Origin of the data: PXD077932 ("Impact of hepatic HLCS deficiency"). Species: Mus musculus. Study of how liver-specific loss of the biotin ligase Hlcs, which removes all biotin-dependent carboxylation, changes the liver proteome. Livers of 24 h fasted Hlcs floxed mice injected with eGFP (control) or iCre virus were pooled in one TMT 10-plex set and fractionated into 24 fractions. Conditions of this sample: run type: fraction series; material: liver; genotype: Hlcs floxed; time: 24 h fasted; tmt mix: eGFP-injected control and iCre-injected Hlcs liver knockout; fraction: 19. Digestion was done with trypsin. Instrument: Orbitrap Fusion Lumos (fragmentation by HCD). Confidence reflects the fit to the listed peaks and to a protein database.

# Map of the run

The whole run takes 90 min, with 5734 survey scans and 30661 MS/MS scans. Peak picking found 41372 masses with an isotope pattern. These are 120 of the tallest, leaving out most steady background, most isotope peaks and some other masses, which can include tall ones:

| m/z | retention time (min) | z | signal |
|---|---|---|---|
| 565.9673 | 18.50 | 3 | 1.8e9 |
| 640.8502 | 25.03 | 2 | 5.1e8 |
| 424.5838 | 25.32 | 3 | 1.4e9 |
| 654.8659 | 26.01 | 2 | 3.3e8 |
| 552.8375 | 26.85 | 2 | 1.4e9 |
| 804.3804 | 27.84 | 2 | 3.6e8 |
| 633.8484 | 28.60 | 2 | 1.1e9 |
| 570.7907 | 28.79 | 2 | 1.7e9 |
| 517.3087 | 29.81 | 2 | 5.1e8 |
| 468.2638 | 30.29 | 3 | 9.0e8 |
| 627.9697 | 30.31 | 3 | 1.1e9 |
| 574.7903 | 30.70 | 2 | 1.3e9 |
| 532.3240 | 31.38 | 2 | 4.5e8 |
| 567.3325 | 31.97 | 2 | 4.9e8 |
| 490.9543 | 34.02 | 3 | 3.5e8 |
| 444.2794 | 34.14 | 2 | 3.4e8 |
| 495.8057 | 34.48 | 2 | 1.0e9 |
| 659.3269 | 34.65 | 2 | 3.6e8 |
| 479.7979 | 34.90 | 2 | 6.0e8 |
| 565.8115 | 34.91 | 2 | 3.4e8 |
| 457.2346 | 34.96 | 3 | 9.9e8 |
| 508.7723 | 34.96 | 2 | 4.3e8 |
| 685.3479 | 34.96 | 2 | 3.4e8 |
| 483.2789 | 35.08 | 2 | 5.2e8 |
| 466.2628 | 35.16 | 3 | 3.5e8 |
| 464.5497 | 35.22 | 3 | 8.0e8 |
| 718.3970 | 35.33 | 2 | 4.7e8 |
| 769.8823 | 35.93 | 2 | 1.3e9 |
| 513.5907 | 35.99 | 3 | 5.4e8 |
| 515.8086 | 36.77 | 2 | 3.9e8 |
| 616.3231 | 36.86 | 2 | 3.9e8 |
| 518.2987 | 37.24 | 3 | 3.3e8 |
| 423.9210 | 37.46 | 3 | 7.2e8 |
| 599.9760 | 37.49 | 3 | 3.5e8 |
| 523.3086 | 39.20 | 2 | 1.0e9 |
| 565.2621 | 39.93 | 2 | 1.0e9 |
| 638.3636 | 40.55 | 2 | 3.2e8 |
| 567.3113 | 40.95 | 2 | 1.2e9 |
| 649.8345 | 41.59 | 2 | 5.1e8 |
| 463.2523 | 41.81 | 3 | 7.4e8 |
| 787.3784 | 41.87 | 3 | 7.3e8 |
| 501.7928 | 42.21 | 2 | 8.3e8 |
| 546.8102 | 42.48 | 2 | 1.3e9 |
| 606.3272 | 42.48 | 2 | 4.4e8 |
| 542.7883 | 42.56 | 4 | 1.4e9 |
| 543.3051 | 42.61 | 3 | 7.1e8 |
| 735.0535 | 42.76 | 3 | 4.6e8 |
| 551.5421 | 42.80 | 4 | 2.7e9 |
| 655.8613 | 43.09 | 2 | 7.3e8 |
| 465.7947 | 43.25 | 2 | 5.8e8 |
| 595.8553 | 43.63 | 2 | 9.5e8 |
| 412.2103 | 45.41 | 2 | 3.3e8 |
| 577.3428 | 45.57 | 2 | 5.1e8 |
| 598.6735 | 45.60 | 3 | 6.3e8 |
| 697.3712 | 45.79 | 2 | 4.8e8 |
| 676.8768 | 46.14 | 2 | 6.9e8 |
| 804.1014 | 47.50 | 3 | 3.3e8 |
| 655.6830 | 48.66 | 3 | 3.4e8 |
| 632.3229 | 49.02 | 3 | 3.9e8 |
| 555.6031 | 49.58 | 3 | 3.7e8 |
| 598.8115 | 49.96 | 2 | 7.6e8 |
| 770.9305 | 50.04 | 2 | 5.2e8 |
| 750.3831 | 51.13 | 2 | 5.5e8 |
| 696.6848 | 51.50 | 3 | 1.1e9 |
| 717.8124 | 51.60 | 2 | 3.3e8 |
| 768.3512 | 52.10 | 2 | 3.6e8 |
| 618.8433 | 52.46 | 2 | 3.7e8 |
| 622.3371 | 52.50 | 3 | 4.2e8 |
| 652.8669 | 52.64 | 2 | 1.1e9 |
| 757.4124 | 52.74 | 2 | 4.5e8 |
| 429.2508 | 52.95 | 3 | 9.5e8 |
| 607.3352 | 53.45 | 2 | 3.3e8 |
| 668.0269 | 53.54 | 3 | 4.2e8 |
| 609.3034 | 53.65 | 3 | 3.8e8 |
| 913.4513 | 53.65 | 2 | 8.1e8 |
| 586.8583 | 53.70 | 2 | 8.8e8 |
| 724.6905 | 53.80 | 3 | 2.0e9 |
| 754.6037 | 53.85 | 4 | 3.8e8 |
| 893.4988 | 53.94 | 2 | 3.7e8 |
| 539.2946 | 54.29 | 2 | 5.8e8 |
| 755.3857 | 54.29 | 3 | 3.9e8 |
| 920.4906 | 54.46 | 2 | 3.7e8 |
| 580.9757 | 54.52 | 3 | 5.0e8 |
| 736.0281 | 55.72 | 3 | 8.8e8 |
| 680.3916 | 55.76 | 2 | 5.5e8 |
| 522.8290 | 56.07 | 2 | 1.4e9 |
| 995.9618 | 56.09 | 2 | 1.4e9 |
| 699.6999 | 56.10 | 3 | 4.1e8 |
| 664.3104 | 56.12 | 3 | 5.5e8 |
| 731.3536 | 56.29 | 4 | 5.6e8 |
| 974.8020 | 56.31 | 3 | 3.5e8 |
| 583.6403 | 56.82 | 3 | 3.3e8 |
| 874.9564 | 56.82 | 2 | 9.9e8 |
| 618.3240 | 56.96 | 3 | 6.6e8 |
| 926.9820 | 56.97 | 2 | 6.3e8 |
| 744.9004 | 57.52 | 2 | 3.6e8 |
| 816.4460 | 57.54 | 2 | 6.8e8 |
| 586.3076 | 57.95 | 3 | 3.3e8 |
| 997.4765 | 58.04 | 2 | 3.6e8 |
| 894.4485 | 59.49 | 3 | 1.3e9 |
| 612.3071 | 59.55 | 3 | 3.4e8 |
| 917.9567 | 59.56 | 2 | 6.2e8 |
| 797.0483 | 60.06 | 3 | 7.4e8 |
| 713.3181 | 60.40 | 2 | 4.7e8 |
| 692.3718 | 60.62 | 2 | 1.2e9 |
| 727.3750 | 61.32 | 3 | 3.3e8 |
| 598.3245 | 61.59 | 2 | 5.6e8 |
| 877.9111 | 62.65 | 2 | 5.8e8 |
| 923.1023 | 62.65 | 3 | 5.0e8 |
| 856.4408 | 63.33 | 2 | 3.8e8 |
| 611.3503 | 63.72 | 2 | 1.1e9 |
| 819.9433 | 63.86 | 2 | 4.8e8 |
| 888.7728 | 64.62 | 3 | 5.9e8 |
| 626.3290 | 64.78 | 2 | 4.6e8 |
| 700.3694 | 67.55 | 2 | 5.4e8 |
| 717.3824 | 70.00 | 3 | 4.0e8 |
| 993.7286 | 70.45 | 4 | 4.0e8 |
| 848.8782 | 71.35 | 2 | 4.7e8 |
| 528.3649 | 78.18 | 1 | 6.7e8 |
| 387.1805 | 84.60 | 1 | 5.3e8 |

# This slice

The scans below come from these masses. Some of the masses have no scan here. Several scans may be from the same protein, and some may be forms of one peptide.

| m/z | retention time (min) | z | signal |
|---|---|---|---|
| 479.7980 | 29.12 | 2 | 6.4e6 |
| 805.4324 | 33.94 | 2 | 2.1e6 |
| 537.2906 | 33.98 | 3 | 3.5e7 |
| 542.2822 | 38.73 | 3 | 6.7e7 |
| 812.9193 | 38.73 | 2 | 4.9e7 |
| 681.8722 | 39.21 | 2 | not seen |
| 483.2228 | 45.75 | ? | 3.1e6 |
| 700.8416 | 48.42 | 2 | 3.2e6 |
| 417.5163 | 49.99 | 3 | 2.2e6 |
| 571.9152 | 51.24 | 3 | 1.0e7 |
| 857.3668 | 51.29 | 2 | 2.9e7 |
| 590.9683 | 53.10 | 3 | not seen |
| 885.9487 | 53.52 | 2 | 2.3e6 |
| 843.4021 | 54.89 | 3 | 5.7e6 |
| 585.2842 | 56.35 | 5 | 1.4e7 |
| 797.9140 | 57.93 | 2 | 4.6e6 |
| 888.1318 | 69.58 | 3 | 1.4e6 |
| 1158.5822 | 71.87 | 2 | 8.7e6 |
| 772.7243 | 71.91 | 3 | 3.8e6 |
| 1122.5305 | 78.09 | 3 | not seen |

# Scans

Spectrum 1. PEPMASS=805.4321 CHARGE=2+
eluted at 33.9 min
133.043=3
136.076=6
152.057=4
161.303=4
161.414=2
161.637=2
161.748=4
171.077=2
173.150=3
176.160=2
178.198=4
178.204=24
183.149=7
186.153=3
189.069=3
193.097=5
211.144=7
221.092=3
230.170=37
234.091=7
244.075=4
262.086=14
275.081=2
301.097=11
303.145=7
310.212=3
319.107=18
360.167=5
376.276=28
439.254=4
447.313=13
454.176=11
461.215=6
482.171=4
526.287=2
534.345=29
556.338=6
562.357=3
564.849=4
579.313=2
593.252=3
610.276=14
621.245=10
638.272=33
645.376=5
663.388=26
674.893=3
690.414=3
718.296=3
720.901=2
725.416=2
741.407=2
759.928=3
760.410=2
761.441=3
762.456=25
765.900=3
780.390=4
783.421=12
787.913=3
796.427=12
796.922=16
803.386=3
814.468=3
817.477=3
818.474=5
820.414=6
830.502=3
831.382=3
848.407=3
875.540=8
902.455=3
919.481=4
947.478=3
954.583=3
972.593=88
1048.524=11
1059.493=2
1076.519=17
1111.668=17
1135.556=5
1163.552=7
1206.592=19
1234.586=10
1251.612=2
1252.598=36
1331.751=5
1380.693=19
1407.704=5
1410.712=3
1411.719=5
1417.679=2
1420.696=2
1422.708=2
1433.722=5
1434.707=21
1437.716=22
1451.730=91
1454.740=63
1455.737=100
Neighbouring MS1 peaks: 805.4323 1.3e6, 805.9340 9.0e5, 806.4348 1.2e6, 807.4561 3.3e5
Assigned peaks: y7 972.59; intact tag 230.17; b5 638.27; y3 534.35; y1 376.28; y4 663.39; y5 762.46; a11 1206.59; b3 319.11; y8-NH3 1111.67; b9 1076.52; precursor-NH3(2+) 796.92; b2 262.09; a5 610.28; y2 447.31; precursor-H2O(2+) 796.43; b3-H2O 301.10; a9 1048.52; a4 454.18; b5-NH3 621.25; b11 1234.59; y6 875.54; int(PI) 211.14; a2 234.09; int(PI-CO) 183.15; b10 1163.55; y8-NH3(2+) 556.34; imm Y 136.08; a7 820.41; y10-NH3 1331.75; int(GY-CO) 193.10; y4-H2O 645.38; a10 1135.56; b4 482.17; y8(2+) 564.85; a8 919.48; b2-H2O 244.08; int(PIVE) 439.25; b7-NH3 831.38; y7-H2O 954.58; int(GY) 221.09; b7 848.41; b8 947.48; b6-NH3 718.30; int(PIV) 310.21; y10(2+) 674.89; a1 133.04; int(PIVES) 526.29; y11(2+) 725.42; b9-NH3 1059.49
Top candidate: C[Carbamidomethyl]TGYRPIVESAK[TMT6plex] (99%)

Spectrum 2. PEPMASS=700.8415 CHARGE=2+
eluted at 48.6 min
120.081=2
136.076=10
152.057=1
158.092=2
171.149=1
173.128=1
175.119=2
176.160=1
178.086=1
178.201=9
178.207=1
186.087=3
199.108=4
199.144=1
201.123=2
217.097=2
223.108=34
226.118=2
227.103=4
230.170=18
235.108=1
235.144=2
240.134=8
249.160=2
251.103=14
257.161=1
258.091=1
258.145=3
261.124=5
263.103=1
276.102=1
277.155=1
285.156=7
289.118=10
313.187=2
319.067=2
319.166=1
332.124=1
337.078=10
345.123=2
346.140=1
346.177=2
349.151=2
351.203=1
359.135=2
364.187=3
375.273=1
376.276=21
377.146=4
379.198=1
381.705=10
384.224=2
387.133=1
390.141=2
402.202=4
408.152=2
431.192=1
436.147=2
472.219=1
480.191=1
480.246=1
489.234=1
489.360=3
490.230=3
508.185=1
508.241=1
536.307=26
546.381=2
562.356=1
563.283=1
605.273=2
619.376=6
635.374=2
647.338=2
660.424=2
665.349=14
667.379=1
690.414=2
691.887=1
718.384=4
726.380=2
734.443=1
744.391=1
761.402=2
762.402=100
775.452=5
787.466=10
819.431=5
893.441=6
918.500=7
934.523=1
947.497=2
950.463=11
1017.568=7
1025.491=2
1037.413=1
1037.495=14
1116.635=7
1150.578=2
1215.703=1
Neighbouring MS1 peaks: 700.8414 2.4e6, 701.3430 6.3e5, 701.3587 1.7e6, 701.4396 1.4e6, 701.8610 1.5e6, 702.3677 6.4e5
Assigned peaks: y4 762.40; a2 223.11; y2 536.31; y1 376.28; intact tag 230.17; y3 665.35; b2 251.10; y7 1037.50; y6 950.46; imm Y 136.08; int(LSG-H2O) 240.13; y5 893.44; int(PE) 227.10; int(PE-CO) 199.11; int(LSG) 258.15; b5-H2O 490.23; b3 364.19; int(LS) 201.12; b3-H2O 346.18; y3-H2O 647.34; y8 1150.58; int(YL-CO) 249.16; int(SGM) 276.10; y4-H2O 744.39; int(LS-CO) 173.13; int(SGM-H2O) 258.09; int(PEC[Carbamidomethyl]) 387.13; int(YL) 277.16; a5 480.25; b5 508.24
Top candidate: SYLSGMPEC[Carbamidomethyl]K[TMT6plex] (99%)

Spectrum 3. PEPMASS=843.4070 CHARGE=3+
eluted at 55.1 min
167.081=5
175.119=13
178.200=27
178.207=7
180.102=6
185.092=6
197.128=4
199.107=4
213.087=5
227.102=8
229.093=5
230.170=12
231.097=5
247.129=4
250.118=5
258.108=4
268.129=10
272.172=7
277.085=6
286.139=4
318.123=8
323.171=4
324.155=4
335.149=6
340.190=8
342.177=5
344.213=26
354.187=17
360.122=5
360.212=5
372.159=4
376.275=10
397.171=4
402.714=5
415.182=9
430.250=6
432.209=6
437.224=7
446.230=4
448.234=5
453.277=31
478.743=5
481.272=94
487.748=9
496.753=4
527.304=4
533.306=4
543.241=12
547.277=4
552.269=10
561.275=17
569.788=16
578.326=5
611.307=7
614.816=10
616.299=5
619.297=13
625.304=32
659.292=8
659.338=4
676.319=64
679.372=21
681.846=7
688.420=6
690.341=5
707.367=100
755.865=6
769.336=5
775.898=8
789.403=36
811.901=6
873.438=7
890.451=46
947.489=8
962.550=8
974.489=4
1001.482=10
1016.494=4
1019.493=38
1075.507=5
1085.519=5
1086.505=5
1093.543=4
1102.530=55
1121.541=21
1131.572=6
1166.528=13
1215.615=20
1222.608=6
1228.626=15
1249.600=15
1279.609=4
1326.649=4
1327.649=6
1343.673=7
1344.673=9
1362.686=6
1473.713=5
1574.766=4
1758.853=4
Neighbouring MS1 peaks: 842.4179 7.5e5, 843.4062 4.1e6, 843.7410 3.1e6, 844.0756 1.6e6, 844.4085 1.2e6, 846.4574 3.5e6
Assigned peaks: b4 707.37; b2 481.27; y6 676.32; y10-CH4SO 1102.53; y8 890.45; y9 1019.49; y7 789.40; b9(2+) 625.30; a2 453.28; b1 344.21; a4 679.37; b8 1121.54; y11-CH4SO 1215.62; b8(2+) 561.28; b4(2+) 354.19; b9 1249.60; y5 619.30; y1 175.12; y10 1166.53; int(PSTEQ) 543.24; intact tag 230.17; int(PST-H2O) 268.13; y9-H2O 1001.48; b8-H2O(2+) 552.27; b7-H2O(2+) 487.75; int(EPST) 415.18; b10-H2O 1344.67; y6-NH3 659.29; int(PE) 227.10; y2-NH3 318.12; b10(2+) 681.85; b6-H2O 873.44; b6-H2O(2+) 437.22; y12-CH4SO 1343.67; int(M[Oxidation]E) 277.09; int(PS) 185.09; b10 1362.69; y2 335.15; b3 578.33; int(GGN) 229.09; y3 448.23; int(TE-H2O) 213.09; int(LGGN) 342.18; int(TE) 231.10; b4-NH3 690.34; int(PS-H2O) 167.08; b5(2+) 402.71; b9-H2O(2+) 616.30; b12-CH4SO 1574.77; b7-H2O 974.49; int(PST) 286.14; b6(2+) 446.23; y11 1279.61; int(PE-CO) 199.11; int(EQ) 258.11; int(PEP) 324.16; a8 1093.54; b7(2+) 496.75
Top candidate: [TMT6plex]-NHPEPSTEQIM[Oxidation]ETLGGNLC[Carbamidomethyl]R (99%)

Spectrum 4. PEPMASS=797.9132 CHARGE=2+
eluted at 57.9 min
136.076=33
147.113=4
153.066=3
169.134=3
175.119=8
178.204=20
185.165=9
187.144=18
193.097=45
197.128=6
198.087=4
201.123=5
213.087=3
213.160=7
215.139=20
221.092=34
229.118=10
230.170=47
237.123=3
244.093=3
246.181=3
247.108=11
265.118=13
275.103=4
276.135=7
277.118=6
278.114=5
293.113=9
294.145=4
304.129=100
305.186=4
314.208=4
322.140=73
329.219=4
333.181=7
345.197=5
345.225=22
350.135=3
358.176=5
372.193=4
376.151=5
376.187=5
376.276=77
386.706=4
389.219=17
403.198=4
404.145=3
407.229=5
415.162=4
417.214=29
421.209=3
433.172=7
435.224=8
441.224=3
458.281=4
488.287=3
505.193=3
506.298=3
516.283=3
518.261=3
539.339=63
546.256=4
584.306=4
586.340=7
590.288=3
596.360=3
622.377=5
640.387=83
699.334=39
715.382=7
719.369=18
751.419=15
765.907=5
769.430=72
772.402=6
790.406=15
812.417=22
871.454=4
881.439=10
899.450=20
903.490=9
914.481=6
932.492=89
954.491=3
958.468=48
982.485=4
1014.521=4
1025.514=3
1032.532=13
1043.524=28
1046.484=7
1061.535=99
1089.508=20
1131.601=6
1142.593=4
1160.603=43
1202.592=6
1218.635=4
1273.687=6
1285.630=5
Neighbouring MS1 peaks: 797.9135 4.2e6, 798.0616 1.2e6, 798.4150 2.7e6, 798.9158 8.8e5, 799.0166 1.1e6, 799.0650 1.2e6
Assigned peaks: b3-H2O 304.13; y6 1061.54; y5 932.49; y3 640.39; y1 376.28; b3 322.14; y4 769.43; y2 539.34; intact tag 230.17; a2 193.10; y7 1160.60; b2 221.09; imm Y 136.08; b4-H2O 417.21; y6-H2O 1043.52; int(TL) 215.14; int(TL-CO) 187.14; y4-H2O 751.42; int(YT) 265.12; int(YT-H2O) 247.11; int(VE) 229.12; int(LV-CO) 185.17; int(EY) 293.11; b4 435.22; int(LV) 213.16; y5-H2O 914.48; y8 1273.69; int(TL-H2O) 197.13; int(VE-CO) 201.12; y3-H2O 622.38; a4 407.23; int(EY-H2O) 275.10; int(TLV) 314.21; y7-H2O 1142.59; a3 294.15; b5-H2O 516.28; int(YT-CO) 237.12
Top candidate: GYTLVEYETYK[TMT6plex] (99%)

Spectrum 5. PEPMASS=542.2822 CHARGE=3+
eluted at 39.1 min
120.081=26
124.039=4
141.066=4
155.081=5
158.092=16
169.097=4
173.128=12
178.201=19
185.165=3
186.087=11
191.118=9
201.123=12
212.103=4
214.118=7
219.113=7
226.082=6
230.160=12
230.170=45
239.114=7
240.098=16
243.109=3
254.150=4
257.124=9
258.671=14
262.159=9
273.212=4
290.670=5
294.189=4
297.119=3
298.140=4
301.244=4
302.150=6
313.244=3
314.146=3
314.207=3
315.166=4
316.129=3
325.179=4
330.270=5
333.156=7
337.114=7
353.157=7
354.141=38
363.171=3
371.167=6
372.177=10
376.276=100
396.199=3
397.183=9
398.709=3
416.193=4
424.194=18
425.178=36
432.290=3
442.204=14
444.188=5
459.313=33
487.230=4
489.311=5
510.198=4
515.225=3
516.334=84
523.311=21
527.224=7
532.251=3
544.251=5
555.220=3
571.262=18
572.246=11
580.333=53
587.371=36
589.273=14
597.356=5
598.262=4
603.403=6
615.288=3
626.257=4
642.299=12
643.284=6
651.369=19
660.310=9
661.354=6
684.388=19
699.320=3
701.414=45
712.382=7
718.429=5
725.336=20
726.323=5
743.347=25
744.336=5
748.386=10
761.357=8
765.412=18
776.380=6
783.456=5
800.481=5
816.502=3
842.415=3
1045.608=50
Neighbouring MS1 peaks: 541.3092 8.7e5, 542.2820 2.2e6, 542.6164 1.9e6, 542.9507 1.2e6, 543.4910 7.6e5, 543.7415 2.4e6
Assigned peaks: y1 376.28; y3-CH4SO 516.33; y3 580.33; y5-CH4SO 701.41; intact tag 230.17; b3-NH3 354.14; b4-NH3 425.18; y4-CH4SO 587.37; y2-CH4SO 459.31; imm F 120.08; b7-H2O 743.35; y2 523.31; y4 651.37; b4-H2O 424.19; b5-H2O 571.26; y5 765.41; b2-NH3 240.10; int(NA-CO) 158.09; b4 442.20; b5 589.27; y3-CH4SO(2+) 258.67; int(TV) 201.12; b6-H2O 642.30; y2-CH4SO(2+) 230.16; int(TV-CO) 173.13; int(NA) 186.09; b5-NH3 572.25; y5-NH3 748.39; b6 660.31; y2(2+) 262.16; b2 257.12; int(AF-CO) 191.12; b7 761.36; int(VN) 214.12; int(NAF) 333.16; int(AF) 219.11; b2-H2O 239.11; b3-H2O 353.16; b3 371.17; b6-NH3 643.28; b7-NH3 744.34; y3(2+) 290.67; y6-CH4SO 800.48; int(TVN) 315.17; int(QNA) 314.15; b8-H2O 842.42; int(QN) 243.11
Top candidate: QQNAFATVNAGM[Oxidation]K[TMT6plex] (99%)

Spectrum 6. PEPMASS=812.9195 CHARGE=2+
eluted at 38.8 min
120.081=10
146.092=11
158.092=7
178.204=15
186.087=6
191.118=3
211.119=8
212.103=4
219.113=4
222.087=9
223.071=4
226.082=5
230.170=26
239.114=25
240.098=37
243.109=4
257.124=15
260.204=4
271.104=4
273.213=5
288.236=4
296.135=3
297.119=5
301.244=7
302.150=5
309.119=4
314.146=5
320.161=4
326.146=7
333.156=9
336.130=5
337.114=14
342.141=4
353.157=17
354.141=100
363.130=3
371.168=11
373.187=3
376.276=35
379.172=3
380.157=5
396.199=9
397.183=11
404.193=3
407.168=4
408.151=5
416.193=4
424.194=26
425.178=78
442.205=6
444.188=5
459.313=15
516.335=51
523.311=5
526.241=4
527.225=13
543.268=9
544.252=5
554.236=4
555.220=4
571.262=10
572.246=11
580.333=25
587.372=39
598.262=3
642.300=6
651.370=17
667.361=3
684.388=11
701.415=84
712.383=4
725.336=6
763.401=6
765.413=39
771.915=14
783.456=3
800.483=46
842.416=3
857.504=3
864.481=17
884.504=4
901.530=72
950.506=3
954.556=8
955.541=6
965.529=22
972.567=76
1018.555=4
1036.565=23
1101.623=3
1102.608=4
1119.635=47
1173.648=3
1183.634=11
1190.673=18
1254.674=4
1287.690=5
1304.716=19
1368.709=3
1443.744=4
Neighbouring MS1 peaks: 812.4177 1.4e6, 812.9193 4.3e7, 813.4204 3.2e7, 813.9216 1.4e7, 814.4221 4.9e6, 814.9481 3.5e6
Same neutral mass as scan 5, in a different charge state and at about the same time. Shared peaks include that scan's b2, b3, b4, y1, y2, y3, y4 and y5.
Assigned peaks: b3-NH3 354.14; y5-CH4SO 701.42; b4-NH3 425.18; y8-CH4SO 972.57; y7-CH4SO 901.53; y3-CH4SO 516.34; y9-CH4SO 1119.64; y6-CH4SO 800.48; y4-CH4SO 587.37; y5 765.41; b2-NH3 240.10; y1 376.28; intact tag 230.17; b4-H2O 424.19; y3 580.33; b2-H2O 239.11; y8 1036.57; y7 965.53; y11-CH4SO 1304.72; y10-CH4SO 1190.67; b3-H2O 353.16; y4 651.37; y6 864.48; b2 257.12; y2-CH4SO 459.31; b3 371.17; y9 1183.63; b5-NH3 572.25; imm F 120.08; b5-H2O 571.26; int(NAF) 333.16; b6-H2O 642.30; b4 442.21; int(QNA) 314.15; int(FAT-H2O) 302.15; y2 523.31; int(NAG) 243.11; int(FAT) 320.16; y10 1254.67; y8-H2O 1018.56; b8-H2O 842.42; y11 1368.71; int(NAFA) 404.19
Top candidate: QQNAFATVNAGM[Oxidation]K[TMT6plex] (99%)

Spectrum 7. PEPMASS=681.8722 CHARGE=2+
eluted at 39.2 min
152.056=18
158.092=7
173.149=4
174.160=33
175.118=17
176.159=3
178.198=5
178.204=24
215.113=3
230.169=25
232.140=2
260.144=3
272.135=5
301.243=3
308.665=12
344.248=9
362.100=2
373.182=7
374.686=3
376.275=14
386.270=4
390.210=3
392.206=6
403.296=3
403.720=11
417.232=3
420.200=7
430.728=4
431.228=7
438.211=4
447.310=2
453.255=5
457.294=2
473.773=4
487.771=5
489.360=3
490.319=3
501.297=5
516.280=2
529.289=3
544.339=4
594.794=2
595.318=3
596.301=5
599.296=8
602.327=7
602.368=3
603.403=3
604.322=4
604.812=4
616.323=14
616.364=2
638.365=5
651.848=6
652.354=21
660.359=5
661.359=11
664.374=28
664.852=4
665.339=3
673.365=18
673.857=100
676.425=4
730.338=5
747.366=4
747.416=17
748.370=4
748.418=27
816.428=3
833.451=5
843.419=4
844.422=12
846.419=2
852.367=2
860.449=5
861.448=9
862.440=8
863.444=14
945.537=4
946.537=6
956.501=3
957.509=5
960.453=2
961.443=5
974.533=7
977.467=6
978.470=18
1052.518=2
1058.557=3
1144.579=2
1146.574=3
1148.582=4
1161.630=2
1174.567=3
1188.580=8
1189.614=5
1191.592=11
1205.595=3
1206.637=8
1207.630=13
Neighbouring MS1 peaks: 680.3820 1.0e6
Assigned peaks: intact tag 230.17; y1 175.12; y7 747.42; b3 616.32; y8 862.44; b3-NH3 599.30; y4-NH3 373.18; y1-NH3 158.09; y9 977.47; b2 501.30; b4-NH3 730.34; y3-NH3 272.14; b5 860.45; b1 386.27; b5(2+) 430.73; b5-NH3 843.42; b4 747.37; b6-NH3 956.50; y4 390.21; y2-NH3 215.11; y2 232.14; int(DDM) 362.10
Top candidate: [TMT6plex]-RDDMLITGGR (99%)

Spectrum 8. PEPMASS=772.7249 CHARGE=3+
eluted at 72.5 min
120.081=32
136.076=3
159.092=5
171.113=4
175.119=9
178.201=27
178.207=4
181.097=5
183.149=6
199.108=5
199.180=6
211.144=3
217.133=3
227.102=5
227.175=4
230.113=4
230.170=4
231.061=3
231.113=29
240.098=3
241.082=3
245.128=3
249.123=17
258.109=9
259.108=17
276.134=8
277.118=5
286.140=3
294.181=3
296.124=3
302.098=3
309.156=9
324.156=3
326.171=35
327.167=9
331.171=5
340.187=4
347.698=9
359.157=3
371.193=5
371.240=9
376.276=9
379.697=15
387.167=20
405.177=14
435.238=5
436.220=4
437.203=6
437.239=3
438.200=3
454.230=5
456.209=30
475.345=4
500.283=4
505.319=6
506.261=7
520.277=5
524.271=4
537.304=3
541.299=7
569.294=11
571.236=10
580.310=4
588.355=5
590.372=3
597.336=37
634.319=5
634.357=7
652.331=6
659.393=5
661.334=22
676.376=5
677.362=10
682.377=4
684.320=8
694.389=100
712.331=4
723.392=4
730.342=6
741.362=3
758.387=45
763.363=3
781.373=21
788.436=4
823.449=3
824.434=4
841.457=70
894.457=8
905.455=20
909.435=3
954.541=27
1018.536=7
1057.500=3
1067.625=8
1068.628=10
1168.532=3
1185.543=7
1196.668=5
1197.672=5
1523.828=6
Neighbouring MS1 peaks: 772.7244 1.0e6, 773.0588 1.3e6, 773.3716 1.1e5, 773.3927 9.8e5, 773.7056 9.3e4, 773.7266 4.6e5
Assigned peaks: y6-CH4SO 694.39; y7-CH4SO 841.46; y6 758.39; y5-CH4SO 597.34; int(PLD) 326.17; imm F 120.08; int(PTQE) 456.21; y8-CH4SO 954.54; y5 661.33; b3-H2O 387.17; y7 905.46; a2 249.12; b2-H2O 259.11; y6(2+) 379.70; b3 405.18; int(PTQEL) 569.29; y9-CH4SO isotope 1068.63; y1 175.12; int(PTQ) 327.17; int(PTQ-H2O) 309.16; y3-CH4SO 371.24; y6-CH4SO(2+) 347.70; y9-CH4SO 1067.63; y8 1018.54; b10 1185.54; int(PLDPTQ) 652.33; b6 730.34; y10-CH4SO isotope 1197.67; y5(2+) 331.17; int(QEL) 371.19; int(QPLD) 454.23; y10-CH4SO 1196.67; b2 277.12; y3 435.24; y4-CH4SO 500.28; int(PLDPT) 524.27; b6-H2O 712.33; int(PTQELI) 682.38; int(PEL) 340.19; int(PPE) 324.16; y6-NH3 741.36; int(PPEL) 437.24; int(TQE) 359.16
Top candidate: EFQPLDPTQELIFPPELM[Oxidation]R (99%)

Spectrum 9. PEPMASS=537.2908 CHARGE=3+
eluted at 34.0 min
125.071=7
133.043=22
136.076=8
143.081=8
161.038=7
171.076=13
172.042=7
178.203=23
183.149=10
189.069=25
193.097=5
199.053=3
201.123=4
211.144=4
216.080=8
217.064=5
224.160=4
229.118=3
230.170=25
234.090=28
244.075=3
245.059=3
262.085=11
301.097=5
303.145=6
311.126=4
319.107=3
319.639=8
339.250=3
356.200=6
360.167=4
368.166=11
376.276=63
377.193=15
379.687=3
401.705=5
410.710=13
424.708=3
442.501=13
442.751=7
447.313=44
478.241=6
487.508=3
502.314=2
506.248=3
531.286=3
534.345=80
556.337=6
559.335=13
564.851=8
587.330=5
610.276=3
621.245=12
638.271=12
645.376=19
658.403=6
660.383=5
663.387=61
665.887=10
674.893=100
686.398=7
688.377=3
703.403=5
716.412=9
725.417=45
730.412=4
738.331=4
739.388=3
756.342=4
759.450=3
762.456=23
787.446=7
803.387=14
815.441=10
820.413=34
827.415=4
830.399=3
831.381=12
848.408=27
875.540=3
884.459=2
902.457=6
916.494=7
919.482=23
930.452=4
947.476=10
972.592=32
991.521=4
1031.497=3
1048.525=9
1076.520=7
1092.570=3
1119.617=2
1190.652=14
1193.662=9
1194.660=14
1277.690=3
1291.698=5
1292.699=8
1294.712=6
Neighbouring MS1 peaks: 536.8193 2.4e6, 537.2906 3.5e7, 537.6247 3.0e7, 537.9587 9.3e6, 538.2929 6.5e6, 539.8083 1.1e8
Same neutral mass as scan 1, in a different charge state and at about the same time. Recurring here: scan 1's y3, y4, y5, y6, y7, y8(2+), y10(2+) and y11(2+).
Assigned peaks: y10(2+) 674.89; y3 534.35; y1 376.28; y4 663.39; y11(2+) 725.42; y2 447.31; a7 820.41; y7 972.59; a2 234.09; b7 848.41; intact tag 230.17; a8 919.48; y5 762.46; a1 133.04; y4-H2O 645.38; int(GYR) 377.19; b5 638.27; b7-NH3 831.38; b5-NH3 621.25; b6(2+) 368.17; b2 262.09; b8 947.48; y10-H2O(2+) 665.89; int(PI-CO) 183.15; y11-H2O(2+) 716.41; a9 1048.53; imm Y 136.08; y8(2+) 564.85; b5(2+) 319.64; b9 1076.52; y8-NH3(2+) 556.34; int(TGYR) 478.24; b3-H2O 301.10; int(PI) 211.14; int(VE-CO) 201.12; b8-NH3 930.45; b5-NH3(2+) 311.13; y2(2+) 224.16; int(VE) 229.12; b3 319.11; a5 610.28; b7(2+) 424.71; precursor-H2O(3+) 531.29; y6 875.54; b2-H2O 244.08; b7-H2O 830.40
Top candidate: C[Carbamidomethyl]TGYRPIVESAK[TMT6plex] (99%)

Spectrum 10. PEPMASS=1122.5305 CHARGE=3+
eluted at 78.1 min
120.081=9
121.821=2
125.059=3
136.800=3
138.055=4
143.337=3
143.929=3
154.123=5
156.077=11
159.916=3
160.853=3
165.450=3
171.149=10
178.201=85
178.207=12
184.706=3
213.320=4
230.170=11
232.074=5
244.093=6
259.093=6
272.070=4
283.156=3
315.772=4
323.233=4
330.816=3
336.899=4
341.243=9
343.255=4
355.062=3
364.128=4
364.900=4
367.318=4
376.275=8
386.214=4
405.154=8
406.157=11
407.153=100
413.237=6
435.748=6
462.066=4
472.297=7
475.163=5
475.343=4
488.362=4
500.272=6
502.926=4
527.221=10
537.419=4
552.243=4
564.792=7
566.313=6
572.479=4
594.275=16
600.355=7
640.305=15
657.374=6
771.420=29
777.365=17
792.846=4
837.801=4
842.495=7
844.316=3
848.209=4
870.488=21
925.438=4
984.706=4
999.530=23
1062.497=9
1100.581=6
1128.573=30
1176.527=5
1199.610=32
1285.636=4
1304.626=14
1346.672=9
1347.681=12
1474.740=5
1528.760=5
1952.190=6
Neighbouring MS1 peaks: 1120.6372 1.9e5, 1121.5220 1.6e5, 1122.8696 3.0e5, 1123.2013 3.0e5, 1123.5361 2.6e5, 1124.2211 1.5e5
Assigned peaks: b9 1199.61; b8 1128.57; b5 771.42; b7 999.53; b6 870.49; y7 777.37; y6 640.31; y12 1304.63; b10 isotope 1347.68; y1 156.08; intact tag 230.17; y5 527.22; imm F 120.08; b10 1346.67; y10 1062.50; b2 472.30; b3 600.36; a6 842.50; a8 1100.58; int(ILEG) 413.24; b4 657.37; b11 1474.74; int(QC[Carbamidomethyl]AD) 475.16; b1 343.26
Top candidate: [TMT6plex]-LEQGNVEEAFQC[Carbamidomethyl]ADQILEGEVHLGGQEH (99%)

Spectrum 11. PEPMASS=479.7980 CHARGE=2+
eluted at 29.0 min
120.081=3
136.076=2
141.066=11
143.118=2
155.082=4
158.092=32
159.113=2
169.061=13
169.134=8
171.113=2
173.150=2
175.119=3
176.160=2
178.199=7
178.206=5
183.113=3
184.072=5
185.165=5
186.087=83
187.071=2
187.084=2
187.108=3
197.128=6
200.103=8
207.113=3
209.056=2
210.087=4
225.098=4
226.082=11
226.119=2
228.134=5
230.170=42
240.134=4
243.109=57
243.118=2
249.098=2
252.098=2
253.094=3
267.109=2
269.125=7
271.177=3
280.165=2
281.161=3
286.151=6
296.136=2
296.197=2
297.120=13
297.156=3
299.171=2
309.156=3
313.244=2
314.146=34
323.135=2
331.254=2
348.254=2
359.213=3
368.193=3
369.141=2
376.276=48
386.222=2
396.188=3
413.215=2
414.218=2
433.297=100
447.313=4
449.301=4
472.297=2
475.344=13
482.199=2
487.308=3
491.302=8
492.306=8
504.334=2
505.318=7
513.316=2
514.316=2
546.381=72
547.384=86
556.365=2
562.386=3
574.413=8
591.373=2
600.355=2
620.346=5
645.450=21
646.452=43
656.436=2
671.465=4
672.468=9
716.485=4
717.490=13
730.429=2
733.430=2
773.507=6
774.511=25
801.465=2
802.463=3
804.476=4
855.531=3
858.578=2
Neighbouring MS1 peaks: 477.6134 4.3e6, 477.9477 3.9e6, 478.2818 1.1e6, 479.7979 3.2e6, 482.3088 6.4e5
Assigned peaks: y2 433.30; b2 186.09; y3 546.38; b3 243.11; y1 376.28; intact tag 230.17; b4 314.15; a2 158.09; y4 645.45; b4-NH3 297.12; b2-NH3 169.06; b3-NH3 226.08; int(AGA) 200.10; y6 773.51; a4 286.15; int(GAV) 228.13; y5 716.49; b3-H2O 225.10; b5-NH3 396.19; int(AV-CO) 143.12; b4-H2O 296.14; int(AV) 171.11; int(AGAV) 299.17; b5 413.22
Top candidate: NAGAVIGK[TMT6plex] (99%)

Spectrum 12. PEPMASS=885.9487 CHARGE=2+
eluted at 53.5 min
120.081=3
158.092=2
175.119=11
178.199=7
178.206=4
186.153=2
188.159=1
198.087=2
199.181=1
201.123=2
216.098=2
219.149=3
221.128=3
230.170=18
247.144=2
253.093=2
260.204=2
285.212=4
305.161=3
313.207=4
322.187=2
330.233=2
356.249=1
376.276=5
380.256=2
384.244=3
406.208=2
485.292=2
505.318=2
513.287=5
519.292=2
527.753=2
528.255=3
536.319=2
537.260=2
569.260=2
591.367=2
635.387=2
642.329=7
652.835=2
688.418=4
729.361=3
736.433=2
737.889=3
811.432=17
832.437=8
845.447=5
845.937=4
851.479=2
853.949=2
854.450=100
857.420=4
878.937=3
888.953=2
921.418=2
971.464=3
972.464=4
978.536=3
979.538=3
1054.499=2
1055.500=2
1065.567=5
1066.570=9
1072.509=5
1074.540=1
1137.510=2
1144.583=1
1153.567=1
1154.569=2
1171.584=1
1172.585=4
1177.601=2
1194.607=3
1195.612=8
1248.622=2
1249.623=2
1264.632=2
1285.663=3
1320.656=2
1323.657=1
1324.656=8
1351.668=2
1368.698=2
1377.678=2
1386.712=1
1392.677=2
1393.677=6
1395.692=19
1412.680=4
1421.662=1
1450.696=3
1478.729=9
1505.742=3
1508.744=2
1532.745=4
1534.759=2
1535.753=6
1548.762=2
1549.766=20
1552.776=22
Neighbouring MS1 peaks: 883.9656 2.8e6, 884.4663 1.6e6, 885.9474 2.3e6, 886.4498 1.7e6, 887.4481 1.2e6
Assigned peaks: intact tag 230.17; y1 175.12; b4-CH4SO 642.33; b3-CH4SO 513.29; y9 1065.57; b8-CH4SO 1072.51; b6-CH4SO 857.42; b7-CH4SO isotope 972.46; imm F 120.08; b7-CH4SO 971.46; b5-CH4SO 729.36; y10 1194.61; y8 isotope 979.54; b2-CH4SO 384.24; y2-NH3 305.16; y8 978.54; y4 536.32; y2 322.19; y1-NH3 158.09; y5 635.39; y3-NH3 406.21; precursor-CH4SO(2+) 853.95; y4-NH3 519.29; b6 921.42; y6 736.43; y11 1323.66; b9-CH4SO 1171.58
Top candidate: [TMT6plex]-M[Oxidation]AEESQNTVLTFR (90%)

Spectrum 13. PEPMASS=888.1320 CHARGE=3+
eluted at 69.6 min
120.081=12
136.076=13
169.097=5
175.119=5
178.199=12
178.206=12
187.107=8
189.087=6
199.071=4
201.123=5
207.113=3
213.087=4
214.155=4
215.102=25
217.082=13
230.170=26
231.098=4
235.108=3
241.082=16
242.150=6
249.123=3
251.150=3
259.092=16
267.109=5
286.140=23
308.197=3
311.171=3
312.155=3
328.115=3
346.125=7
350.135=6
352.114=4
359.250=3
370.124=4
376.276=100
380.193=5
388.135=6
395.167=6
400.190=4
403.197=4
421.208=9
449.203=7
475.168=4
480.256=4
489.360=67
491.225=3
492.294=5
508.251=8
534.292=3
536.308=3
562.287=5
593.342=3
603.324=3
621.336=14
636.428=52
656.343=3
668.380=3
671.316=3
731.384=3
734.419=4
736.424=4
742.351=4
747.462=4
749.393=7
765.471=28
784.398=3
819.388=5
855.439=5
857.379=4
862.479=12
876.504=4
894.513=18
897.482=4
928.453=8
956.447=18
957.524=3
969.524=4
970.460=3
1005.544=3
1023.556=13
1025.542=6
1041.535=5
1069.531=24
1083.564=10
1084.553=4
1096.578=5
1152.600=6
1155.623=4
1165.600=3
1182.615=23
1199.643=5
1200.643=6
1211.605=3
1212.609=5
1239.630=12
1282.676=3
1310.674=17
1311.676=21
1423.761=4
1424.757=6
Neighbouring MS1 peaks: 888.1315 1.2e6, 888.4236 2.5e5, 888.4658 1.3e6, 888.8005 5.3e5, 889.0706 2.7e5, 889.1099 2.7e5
Assigned peaks: y1 376.28; y2 489.36; y3 636.43; y4 765.47; intact tag 230.17; b2 215.10; b9 1069.53; b10 1182.62; b3 286.14; b11 isotope 1311.68; y5 894.51; b8 956.45; b11 1310.67; int(EE) 259.09; int(EE-H2O) 241.08; int(SE) 217.08; imm Y 136.08; y6 1023.56; y8 1239.63; imm F 120.08; a4 421.21; a8 928.45; a2 187.11; int(IQEH) 508.25; int(SEE) 346.13; b4 449.20; int(IQ) 242.15; b12 isotope 1424.76; y7 1152.60; int(DAY) 350.14; int(SE-CO) 189.09; int(QEH) 395.17; int(EEE) 388.14; int(HLLQ) 492.29; int(EHL) 380.19; b7 819.39; a9 1041.54; int(EH) 267.11; int(IS) 201.12; b5 562.29; y5-H2O 876.50; int(IQ-CO) 214.16; int(EEE-H2O) 370.12; int(SE-H2O) 199.07; y4-H2O 747.46; b12 1423.76; int(EE-CO) 231.10; int(SEEE) 475.17; a11 1282.68; int(SEE-H2O) 328.12; int(AY-CO) 207.11; int(HL) 251.15; y6-H2O 1005.54; a5 534.29; int(AY) 235.11; y1-NH3 359.25
Top candidate: VDAYIQEHLLQISEEEEFLK[TMT6plex] (99%)

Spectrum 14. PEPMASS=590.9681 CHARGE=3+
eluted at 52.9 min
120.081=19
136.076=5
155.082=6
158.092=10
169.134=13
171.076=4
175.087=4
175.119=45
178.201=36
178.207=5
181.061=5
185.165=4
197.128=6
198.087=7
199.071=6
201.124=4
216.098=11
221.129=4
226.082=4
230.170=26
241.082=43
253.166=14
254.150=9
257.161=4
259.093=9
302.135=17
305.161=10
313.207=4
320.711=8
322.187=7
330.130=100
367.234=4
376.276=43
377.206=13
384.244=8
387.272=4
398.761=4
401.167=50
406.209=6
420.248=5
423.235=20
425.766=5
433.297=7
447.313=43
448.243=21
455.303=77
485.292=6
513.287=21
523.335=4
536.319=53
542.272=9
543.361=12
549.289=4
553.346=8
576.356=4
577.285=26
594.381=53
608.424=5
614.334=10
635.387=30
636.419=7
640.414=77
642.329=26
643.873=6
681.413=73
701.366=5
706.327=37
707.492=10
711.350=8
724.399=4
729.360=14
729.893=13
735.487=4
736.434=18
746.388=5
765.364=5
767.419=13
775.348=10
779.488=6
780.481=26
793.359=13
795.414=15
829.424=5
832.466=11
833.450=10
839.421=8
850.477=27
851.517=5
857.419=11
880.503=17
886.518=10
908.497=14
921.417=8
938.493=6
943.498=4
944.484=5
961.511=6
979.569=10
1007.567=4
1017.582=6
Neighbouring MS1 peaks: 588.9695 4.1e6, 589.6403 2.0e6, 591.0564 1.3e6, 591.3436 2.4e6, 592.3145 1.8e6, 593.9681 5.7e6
Same neutral mass as scan 12, in a different charge state. Recurring here: scan 12's b6, y1, y2, y4, y5 and y6.
Assigned peaks: int(AEE) 330.13; y4 536.32; y1 175.12; b4 706.33; y5 635.39; y7 850.48; intact tag 230.17; b3 577.29; b4-CH4SO 642.33; b3-CH4SO 513.29; b2 448.24; y3 423.24; imm F 120.08; y6 736.43; b5-CH4SO 729.36; b5 793.36; b1 377.21; y7-H2O 832.47; b6-CH4SO 857.42; y1-NH3 158.09; b5-H2O 775.35; y7-NH3 833.45; y2-NH3 305.16; b6 921.42; b2-CH4SO 384.24; y2 322.19; y8-NH3 961.51; y3-NH3 406.21; a2 420.25; a5 765.36; a3 549.29
Top candidate: [TMT6plex]-M[Oxidation]AEESQNTVLTFR (99%)

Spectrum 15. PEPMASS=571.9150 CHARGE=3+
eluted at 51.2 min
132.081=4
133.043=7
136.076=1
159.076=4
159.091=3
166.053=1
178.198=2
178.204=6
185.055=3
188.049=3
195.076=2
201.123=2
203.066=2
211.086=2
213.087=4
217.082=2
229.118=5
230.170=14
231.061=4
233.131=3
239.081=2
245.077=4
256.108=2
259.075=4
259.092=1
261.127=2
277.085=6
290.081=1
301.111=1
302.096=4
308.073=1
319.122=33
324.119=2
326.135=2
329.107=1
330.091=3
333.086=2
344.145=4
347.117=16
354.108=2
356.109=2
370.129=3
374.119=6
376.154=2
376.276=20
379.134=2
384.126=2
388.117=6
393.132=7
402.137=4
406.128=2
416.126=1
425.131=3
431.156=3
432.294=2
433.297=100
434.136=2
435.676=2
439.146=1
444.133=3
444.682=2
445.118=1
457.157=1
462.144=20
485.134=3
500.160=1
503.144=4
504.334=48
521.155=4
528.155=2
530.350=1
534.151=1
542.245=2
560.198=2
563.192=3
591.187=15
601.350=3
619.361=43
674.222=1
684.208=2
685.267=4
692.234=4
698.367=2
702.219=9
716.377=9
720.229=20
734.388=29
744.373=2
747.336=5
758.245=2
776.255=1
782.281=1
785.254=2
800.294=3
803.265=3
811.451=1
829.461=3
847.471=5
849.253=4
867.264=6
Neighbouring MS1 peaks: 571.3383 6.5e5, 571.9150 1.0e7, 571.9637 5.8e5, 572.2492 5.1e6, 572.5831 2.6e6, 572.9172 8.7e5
Assigned peaks: y2 433.30; y3 504.33; y4 619.36; a2 319.12; y5 734.39; b5 720.23; b3 462.14; y1 376.28; b2 347.12; b4 591.19; intact tag 230.17; b5-H2O 702.22; y5-H2O 716.38; a1 133.04; b6 867.26; int(EM[Oxidation]) 277.09; int(EEM[Oxidation]-H2O) 388.12; int(DEE) 374.12; y6 847.47; int(LD) 229.12; int(DE) 245.08; a5 692.23; int(LDD) 344.15; int(EM[Oxidation]-H2O) 259.08; int(DEEM[Oxidation]) 521.16; int(DD) 231.06; b6-H2O 849.25; int(DDA) 302.10; b3-H2O 444.13; y4-H2O 601.35; a4 563.19; int(M[Oxidation]L-CO) 233.13; imm W 159.09; b6-CH4SO 803.27; y6-H2O 829.46; int(WDE) 431.16; int(LD-CO) 201.12; int(EEM[Oxidation]) 406.13; int(DD-CO) 203.07; int(M[Oxidation]L) 261.13; int(DEE-H2O) 356.11; int(DE-CO) 217.08; int(WDEE) 560.20; int(M[Oxidation]LD) 376.15; b2-H2O 329.11; int(EE) 259.09
Top candidate: C[Carbamidomethyl]WDEEM[Oxidation]LDDAGK[TMT6plex] (99%)

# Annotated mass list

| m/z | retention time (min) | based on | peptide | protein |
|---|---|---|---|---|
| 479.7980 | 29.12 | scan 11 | NAGAVIGK[TMT6plex] | Hnrnpk |
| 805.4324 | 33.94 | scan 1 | C[Carbamidomethyl]TGYRPIVESAK[TMT6plex] | Aox3 |
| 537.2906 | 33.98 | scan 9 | C[Carbamidomethyl]TGYRPIVESAK[TMT6plex] | Aox3 |
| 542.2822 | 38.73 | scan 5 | QQNAFATVNAGM[Oxidation]K[TMT6plex] | Aox3 |
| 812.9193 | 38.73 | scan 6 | QQNAFATVNAGM[Oxidation]K[TMT6plex] | Aox3 |
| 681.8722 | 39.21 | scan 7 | [TMT6plex]-RDDMLITGGR | Aox3 |
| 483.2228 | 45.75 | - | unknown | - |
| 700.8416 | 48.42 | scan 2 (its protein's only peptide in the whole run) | SYLSGMPEC[Carbamidomethyl]K[TMT6plex] | Ap2m1 (rests on one peptide) |
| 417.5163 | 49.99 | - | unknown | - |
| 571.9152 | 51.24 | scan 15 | C[Carbamidomethyl]WDEEM[Oxidation]LDDAGK[TMT6plex] | Aox3 |
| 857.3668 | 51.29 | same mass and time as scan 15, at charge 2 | C[Carbamidomethyl]WDEEM[Oxidation]LDDAGK[TMT6plex] | Aox3 |
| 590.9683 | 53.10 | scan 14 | [TMT6plex]-M[Oxidation]AEESQNTVLTFR | Aox3 |
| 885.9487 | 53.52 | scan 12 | [TMT6plex]-M[Oxidation]AEESQNTVLTFR | Aox3 |
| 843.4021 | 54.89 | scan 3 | [TMT6plex]-NHPEPSTEQIM[Oxidation]ETLGGNLC[Carbamidomethyl]R | Aox3 |
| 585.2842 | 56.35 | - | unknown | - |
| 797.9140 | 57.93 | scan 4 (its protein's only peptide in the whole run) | GYTLVEYETYK[TMT6plex] | Rbm8a (rests on one peptide) |
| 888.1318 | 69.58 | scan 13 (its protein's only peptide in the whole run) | VDAYIQEHLLQISEEEEFLK[TMT6plex] | Ivns1abp (rests on one peptide) |
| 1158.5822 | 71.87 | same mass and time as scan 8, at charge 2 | EFQPLDPTQELIFPPELM[Oxidation]R | Aox3 |
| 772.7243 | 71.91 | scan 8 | EFQPLDPTQELIFPPELM[Oxidation]R | Aox3 |
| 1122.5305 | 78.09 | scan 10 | [TMT6plex]-LEQGNVEEAFQC[Carbamidomethyl]ADQILEGEVHLGGQEH | Aox3 |

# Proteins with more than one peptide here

- Scans 1, 3, 5, 6, 7, 8, 9, 10, 12, 14 and 15: 8 peptides of Aldehyde oxidase 3 (Aox3, G3X982). These scans cover residues 134-165, 206-237, 434-446, 484-495, 719-746 and 835-844 of its 1335 residues.